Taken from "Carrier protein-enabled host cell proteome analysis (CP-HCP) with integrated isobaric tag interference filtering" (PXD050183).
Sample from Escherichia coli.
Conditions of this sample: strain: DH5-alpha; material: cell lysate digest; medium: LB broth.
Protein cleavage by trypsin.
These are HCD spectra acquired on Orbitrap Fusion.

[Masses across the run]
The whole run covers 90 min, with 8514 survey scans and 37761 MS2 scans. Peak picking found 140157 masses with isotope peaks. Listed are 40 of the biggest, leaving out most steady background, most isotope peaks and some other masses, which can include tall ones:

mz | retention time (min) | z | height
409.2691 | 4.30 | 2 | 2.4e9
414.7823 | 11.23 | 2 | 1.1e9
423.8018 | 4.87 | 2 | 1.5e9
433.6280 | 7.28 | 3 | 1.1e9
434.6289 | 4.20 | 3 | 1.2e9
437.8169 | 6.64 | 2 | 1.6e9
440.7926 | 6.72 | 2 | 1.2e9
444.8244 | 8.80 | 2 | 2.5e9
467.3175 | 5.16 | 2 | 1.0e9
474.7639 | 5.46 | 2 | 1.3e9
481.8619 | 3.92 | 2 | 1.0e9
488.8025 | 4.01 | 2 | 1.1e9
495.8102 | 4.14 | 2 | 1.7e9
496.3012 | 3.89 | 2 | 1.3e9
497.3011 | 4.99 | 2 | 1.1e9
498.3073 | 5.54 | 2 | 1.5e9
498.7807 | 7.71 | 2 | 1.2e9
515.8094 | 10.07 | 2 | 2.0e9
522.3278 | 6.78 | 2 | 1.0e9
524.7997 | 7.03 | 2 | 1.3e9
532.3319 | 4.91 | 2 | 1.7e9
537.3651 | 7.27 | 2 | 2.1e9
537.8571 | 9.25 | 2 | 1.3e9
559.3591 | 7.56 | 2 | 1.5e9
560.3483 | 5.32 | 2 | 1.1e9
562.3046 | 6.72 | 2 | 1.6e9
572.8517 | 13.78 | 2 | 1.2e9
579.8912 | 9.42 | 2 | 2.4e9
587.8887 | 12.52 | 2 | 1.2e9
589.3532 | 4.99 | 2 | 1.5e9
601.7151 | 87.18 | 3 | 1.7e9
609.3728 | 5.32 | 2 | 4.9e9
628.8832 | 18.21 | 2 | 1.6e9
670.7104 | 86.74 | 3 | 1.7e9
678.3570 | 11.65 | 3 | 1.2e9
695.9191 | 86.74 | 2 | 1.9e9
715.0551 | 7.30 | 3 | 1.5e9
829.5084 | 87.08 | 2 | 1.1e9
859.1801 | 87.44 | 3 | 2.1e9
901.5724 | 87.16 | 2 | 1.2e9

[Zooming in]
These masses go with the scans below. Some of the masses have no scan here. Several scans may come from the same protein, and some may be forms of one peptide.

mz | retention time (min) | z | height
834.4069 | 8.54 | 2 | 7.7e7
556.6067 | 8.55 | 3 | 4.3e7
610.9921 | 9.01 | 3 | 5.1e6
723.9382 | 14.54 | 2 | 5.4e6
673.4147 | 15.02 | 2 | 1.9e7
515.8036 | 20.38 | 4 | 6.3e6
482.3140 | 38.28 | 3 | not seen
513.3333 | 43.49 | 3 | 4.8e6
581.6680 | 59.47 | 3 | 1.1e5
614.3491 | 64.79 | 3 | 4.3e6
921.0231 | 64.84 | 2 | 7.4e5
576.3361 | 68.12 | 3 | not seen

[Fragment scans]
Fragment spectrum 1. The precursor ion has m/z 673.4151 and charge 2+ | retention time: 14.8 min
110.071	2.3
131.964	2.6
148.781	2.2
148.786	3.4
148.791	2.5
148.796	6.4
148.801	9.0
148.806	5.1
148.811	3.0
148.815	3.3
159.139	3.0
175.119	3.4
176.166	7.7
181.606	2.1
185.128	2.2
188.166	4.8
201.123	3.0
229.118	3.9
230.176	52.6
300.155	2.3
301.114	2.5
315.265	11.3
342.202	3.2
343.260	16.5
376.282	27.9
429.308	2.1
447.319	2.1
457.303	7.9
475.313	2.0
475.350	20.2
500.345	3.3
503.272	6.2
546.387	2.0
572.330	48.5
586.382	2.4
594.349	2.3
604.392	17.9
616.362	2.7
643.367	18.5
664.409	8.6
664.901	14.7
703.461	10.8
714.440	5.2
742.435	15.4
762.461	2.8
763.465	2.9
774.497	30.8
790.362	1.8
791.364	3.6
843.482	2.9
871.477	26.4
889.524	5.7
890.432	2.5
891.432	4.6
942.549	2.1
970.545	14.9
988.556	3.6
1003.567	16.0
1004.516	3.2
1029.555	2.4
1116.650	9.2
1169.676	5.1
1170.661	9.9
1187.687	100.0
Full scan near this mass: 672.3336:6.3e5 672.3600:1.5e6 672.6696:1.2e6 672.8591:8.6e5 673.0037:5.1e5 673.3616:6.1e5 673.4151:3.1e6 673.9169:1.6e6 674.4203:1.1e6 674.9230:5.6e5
Assignments: 376.282 = y1; 475.350 = y2; 604.392 = y3; 703.461 = y4; 774.497 = y5; 889.524 = y6; 1003.567 = y7; 343.260 = b1; 457.303 = b2; 572.330 = b3; 643.367 = b4; 742.435 = b5; 871.477 = b6; 970.545 = b7; 586.382 = y3-H2O; 315.265 = a1; 429.308 = a2; 714.440 = a5; 843.482 = a6; 942.549 = a7; 664.409 = prec-H2O++; 664.901 = prec-NH3++; 201.123 = int VE-CO; 229.118 = int VE; 301.114 = int NDA
Rank 1: [TMT6plex]-LNDAVEVK[TMT6plex]
Est. probability: 0.99
Other candidates: none
Source protein: Large ribosomal subunit protein uL6 (rplF, P0AG57)

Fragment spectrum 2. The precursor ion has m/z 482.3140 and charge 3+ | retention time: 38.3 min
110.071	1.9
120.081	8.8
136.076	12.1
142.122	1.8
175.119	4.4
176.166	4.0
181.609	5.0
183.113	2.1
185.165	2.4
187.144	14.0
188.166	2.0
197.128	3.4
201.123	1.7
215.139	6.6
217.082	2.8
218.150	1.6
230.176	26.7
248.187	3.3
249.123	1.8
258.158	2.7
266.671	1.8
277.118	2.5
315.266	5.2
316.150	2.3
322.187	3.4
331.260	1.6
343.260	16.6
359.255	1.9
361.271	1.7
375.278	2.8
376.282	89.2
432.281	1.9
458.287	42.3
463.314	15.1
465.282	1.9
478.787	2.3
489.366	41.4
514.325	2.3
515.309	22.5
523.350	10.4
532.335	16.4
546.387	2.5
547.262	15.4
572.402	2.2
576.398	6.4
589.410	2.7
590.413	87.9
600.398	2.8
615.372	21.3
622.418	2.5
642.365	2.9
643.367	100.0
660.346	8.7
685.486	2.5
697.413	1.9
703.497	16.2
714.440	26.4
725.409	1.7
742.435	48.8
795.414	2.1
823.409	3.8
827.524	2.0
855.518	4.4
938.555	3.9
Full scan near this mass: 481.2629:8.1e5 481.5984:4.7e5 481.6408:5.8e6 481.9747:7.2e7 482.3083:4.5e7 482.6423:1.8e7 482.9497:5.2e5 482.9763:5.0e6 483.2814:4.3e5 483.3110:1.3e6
Assignments: 376.282 = y1; 489.366 = y2; 590.413 = y3; 703.497 = y4; 343.260 = b1; 458.287 = b2; 515.309 = b3; 643.367 = b4; 742.435 = b5; 855.518 = b6; 359.255 = y1-NH3; 572.402 = y3-H2O; 685.486 = y4-H2O; 725.409 = b5-NH3; 938.555 = b7-H2O; 315.266 = a1; 615.372 = a4; 714.440 = a5; 827.524 = a6
Rank 1: [TMT6plex]-IN[Deamidated]GQVITIK[TMT6plex]
Est. probability: 0.99
Other candidates: none
Source protein: Large ribosomal subunit protein uL6 (rplF, P0AG57)

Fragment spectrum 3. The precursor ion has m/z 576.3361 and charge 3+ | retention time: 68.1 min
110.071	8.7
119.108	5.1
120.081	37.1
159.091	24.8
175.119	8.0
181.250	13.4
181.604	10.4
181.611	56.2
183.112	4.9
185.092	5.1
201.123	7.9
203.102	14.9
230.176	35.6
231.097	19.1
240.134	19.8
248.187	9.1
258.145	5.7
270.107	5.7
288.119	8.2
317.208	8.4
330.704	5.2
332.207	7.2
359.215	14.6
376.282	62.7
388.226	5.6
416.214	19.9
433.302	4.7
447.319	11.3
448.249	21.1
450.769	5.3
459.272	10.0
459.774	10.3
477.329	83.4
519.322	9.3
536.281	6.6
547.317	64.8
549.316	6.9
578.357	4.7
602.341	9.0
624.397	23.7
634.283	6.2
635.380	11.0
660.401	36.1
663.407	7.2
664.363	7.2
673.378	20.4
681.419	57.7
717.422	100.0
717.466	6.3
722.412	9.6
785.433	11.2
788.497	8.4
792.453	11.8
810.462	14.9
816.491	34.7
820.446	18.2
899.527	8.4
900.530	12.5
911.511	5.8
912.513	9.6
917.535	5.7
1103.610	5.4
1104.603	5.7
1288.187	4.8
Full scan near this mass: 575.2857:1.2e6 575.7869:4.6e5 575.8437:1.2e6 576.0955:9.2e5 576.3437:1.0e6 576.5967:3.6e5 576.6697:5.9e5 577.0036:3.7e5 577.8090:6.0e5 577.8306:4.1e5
Assignments: 376.282 = y1; 477.329 = y2; 624.397 = y3; 681.419 = y4; 810.462 = y5; 911.511 = y6; 317.208 = b1; 448.249 = b2; 547.317 = b3; 660.401 = b4; 717.422 = b5; 816.491 = b6; 917.535 = b7; 1103.610 = b9; 663.407 = y4-H2O; 332.207 = y4-H2O++; 792.453 = y5-H2O; 899.527 = b7-H2O; 519.322 = a3; 788.497 = a6; 201.123 = int VT; 258.145 = int GVT; 288.119 = int TEG; 120.081 = immonium F
Rank 1: [TMT6plex]-SMVIGVTEGFTK[TMT6plex]
Est. probability: 0.99
Other candidates: none
Source protein: Large ribosomal subunit protein uL6 (rplF, P0AG57)

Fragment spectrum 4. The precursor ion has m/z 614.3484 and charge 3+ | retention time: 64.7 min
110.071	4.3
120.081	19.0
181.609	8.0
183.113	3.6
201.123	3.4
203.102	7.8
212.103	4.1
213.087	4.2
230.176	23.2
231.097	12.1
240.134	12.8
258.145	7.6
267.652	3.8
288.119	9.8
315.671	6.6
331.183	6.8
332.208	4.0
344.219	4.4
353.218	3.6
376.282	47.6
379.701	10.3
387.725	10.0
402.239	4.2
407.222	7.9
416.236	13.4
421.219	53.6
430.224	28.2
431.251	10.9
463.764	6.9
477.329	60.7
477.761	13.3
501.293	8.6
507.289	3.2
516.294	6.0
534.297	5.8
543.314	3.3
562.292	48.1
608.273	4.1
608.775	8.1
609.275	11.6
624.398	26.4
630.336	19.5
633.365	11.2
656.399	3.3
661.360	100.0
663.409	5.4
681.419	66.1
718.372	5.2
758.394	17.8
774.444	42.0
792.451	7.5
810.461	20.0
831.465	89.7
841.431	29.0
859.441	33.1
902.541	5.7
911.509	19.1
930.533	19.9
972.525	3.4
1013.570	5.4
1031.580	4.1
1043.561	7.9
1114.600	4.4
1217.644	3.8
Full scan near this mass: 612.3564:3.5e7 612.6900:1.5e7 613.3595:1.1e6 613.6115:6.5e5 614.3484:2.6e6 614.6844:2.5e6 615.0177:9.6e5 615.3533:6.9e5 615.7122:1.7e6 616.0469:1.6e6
Against scan 3, this peptide measures about 114.04 Da heavier. Recurring here: scan 3's y1, y2, y3, y4, y5 and y6. Shifted by that mass: scan 3's b1 to 431.251 (b2 here), b2 to 562.292 (b3 here), b3 to 661.360 (b4 here), b4 to 774.444 (b5 here), b5 to 831.465 (b6 here).
Assignments: 376.282 = y1; 477.329 = y2; 624.398 = y3; 681.419 = y4; 810.461 = y5; 911.509 = y6; 534.297 = y8++; 344.219 = b1; 431.251 = b2; 562.292 = b3; 661.360 = b4; 774.444 = b5; 831.465 = b6; 930.533 = b7; 1031.580 = b8; 1217.644 = b10; 663.409 = y4-H2O; 332.208 = y4-H2O++; 792.451 = y5-H2O; 1013.570 = b8-H2O; 633.365 = a4; 902.541 = a7; 183.113 = int VT-H2O; 201.123 = int VT; 203.102 = int TE-CO; 213.087 = int TE-H2O; 231.097 = int TE; 240.134 = int GVT-H2O; 258.145 = int GVT; 288.119 = int TEG; 120.081 = immonium F
Rank 1: [TMT6plex]-NSMVIGVTEGFTK[TMT6plex]
Est. probability: 0.99
Other candidates: none
Source protein: Large ribosomal subunit protein uL6 (rplF, P0AG57)

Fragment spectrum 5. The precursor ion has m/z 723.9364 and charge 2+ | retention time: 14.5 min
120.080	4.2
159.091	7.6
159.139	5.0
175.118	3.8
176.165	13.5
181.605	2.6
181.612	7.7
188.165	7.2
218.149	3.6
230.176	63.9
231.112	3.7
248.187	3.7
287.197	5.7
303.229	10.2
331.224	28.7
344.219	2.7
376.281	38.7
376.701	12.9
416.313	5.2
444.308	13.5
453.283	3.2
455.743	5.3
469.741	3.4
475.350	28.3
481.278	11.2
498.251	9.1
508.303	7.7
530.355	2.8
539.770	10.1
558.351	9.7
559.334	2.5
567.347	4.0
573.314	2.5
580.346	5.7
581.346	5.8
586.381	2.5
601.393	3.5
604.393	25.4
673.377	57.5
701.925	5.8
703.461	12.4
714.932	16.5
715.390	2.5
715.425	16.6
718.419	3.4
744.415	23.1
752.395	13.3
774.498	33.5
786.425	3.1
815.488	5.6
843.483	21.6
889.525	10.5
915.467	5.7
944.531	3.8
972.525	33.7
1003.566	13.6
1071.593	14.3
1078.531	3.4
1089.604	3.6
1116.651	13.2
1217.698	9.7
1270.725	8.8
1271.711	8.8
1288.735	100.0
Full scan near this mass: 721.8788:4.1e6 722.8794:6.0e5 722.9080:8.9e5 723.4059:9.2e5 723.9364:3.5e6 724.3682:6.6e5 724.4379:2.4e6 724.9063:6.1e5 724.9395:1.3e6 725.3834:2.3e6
Relative to scan 1, this peptide measures about 101.04 Da heavier. Recurring here: scan 1's y1, y2, y3, y4, y5, y6 and y7. Shifted by that mass: scan 1's b1 to 444.308 (b2 here), b2 to 558.351 (b3 here), b3 to 673.377 (b4 here), b4 to 744.415 (b5 here), b5 to 843.483 (b6 here).
Assignments: 376.281 = y1; 475.350 = y2; 604.393 = y3; 703.461 = y4; 774.498 = y5; 889.525 = y6; 1003.566 = y7; 1116.651 = y8; 331.224 = b1; 444.308 = b2; 558.351 = b3; 673.377 = b4; 744.415 = b5; 843.483 = b6; 972.525 = b7; 1071.593 = b8; 586.381 = y3-H2O; 303.229 = a1; 416.313 = a2; 530.355 = a3; 815.488 = a6; 944.531 = a7; 714.932 = prec-H2O++; 715.425 = prec-NH3++
Rank 1: [TMT6plex]-TLNDAVEVK[TMT6plex]
Est. probability: 0.99
Other candidates: none
Source protein: Large ribosomal subunit protein uL6 (rplF, P0AG57)

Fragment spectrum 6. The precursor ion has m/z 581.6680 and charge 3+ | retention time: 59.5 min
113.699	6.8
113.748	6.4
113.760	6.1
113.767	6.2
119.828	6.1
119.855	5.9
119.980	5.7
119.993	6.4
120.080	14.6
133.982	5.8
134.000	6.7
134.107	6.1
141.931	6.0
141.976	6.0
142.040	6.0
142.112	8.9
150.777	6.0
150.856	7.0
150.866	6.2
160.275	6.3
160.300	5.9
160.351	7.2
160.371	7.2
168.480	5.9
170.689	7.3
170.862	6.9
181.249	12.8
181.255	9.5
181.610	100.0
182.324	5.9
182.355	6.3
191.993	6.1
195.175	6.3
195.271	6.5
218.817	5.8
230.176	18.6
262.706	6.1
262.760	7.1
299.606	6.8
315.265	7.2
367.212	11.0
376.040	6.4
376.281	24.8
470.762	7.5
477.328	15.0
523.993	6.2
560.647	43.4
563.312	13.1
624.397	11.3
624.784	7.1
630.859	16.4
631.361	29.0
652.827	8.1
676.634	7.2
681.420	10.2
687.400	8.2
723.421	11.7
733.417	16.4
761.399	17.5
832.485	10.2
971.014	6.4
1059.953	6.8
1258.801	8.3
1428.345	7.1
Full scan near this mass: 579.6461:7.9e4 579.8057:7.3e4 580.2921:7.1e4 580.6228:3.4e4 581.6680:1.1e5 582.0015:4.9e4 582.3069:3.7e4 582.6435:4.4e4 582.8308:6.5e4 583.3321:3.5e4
Against scan 3, the neutral mass is about 16.00 Da heavier. Shared peaks include that scan's y1, y2, y3 and y4. Shifted by that mass: that scan's b3 to 563.312, b5 to 733.417, b6 to 832.485.
Assignments: 376.281 = y1; 477.328 = y2; 624.397 = y3; 681.420 = y4; 563.312 = b3; 733.417 = b5; 832.485 = b6; 120.080 = immonium F
Rank 1: [TMT6plex]-SM[Oxidation]VIGVTEGFTK[TMT6plex]
Est. probability: 0.99
Other candidates: none
Source protein: Large ribosomal subunit protein uL6 (rplF, P0AG57)

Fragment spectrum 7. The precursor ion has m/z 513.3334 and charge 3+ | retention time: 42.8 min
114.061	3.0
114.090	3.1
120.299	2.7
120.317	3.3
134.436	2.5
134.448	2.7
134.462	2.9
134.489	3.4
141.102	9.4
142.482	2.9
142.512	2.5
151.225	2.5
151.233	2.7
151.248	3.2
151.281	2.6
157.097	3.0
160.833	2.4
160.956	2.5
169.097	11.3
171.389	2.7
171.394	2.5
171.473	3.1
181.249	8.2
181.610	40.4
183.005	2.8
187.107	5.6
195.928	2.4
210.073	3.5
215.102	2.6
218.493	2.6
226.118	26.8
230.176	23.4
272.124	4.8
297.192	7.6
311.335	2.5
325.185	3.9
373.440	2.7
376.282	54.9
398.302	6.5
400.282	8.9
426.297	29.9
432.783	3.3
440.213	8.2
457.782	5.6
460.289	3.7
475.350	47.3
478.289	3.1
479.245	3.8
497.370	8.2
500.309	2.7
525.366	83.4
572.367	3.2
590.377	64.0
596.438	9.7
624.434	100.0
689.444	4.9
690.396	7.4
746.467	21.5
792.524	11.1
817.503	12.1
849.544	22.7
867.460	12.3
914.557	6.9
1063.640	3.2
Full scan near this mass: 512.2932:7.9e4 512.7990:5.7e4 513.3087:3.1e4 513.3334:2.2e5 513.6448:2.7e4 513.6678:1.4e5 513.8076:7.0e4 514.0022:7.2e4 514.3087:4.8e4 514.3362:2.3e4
Assignments: 376.282 = y1; 475.350 = y2; 590.377 = y3; 689.444 = y4; 746.467 = y5; 817.503 = y6; 914.557 = y7; 457.782 = y7++; 426.297 = b2; 525.366 = b3; 624.434 = b4; 792.524 = b6; 849.544 = b7; 1063.640 = b9; 572.367 = y3-H2O; 398.302 = a2; 497.370 = a3; 596.438 = a4; 141.102 = int PA-CO; 157.097 = int GV; 169.097 = int PA; 226.118 = int PAG; 272.124 = int GVD
Rank 1: [TMT6plex]-PVVVPAGVDVK[TMT6plex]
Est. probability: 0.99
Other candidates: none
Source protein: Large ribosomal subunit protein uL6 (rplF, P0AG57)

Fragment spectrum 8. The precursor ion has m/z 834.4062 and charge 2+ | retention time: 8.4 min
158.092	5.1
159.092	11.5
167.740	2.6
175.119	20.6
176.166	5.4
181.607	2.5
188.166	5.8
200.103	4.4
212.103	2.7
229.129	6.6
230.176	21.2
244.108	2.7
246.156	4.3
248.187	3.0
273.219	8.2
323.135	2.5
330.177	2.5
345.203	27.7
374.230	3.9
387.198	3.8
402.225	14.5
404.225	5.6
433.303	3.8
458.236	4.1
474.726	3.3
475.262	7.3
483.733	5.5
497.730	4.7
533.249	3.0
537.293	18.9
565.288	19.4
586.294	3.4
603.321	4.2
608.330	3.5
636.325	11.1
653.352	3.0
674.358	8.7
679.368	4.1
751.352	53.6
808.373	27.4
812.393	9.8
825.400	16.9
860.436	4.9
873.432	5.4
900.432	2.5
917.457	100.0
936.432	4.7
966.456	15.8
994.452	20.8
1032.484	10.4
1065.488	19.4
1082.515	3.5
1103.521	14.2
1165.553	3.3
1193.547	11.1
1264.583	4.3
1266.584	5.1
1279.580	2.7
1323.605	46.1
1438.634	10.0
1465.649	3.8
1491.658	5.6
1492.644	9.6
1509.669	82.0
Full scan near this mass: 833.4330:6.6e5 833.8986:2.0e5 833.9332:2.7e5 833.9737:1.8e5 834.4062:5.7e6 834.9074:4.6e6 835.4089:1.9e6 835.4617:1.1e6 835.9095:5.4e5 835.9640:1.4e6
Assignments: 175.119 = y1; 246.156 = y2; 404.225 = y4; 475.262 = y5; 603.321 = y6; 674.358 = y7; 860.436 = y8; 917.457 = y9; 1032.484 = y10; 1103.521 = y11; 1266.584 = y12; 1323.605 = y13; 565.288 = b3; 636.325 = b4; 751.352 = b5; 808.373 = b6; 994.452 = b7; 1065.488 = b8; 1193.547 = b9; 1264.583 = b10; 158.092 = y1-NH3; 229.129 = y2-NH3; 330.177 = y3-NH3; 387.198 = y4-NH3; 458.236 = y5-NH3; 586.294 = y6-NH3; 900.432 = y9-NH3; 966.456 = a7; 1165.553 = a9; 825.400 = prec-H2O++; 200.103 = int AQ; 244.108 = int GW; 159.092 = immonium W
Rank 1: [TMT6plex]-DGYADGWAQAGTAR
Est. probability: 0.99
Other candidates: none
Source protein: Large ribosomal subunit protein uL6 (rplF, P0AG57)

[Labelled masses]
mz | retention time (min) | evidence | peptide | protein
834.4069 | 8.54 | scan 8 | [TMT6plex]-DGYADGWAQAGTAR | rplF
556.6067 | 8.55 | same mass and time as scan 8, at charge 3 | [TMT6plex]-DGYADGWAQAGTAR | rplF
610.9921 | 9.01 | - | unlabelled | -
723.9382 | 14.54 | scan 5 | [TMT6plex]-TLNDAVEVK[TMT6plex] | rplF
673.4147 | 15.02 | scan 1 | [TMT6plex]-LNDAVEVK[TMT6plex] | rplF
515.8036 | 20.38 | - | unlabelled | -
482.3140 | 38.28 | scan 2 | [TMT6plex]-IN[Deamidated]GQVITIK[TMT6plex] | rplF
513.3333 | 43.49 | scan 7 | [TMT6plex]-PVVVPAGVDVK[TMT6plex] | rplF
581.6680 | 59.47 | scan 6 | [TMT6plex]-SM[Oxidation]VIGVTEGFTK[TMT6plex] | rplF
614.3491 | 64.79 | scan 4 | [TMT6plex]-NSMVIGVTEGFTK[TMT6plex] | rplF
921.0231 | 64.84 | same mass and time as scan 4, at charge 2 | [TMT6plex]-NSMVIGVTEGFTK[TMT6plex] | rplF
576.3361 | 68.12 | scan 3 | [TMT6plex]-SMVIGVTEGFTK[TMT6plex] | rplF

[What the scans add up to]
- Scans 1, 2, 3, 4, 5, 6, 7 and 8: 7 peptides of Large ribosomal subunit protein uL6 (rplF, P0AG57). These scans cover residues 8-27, 36-44, 56-69 and 73-85 of its 177 residues.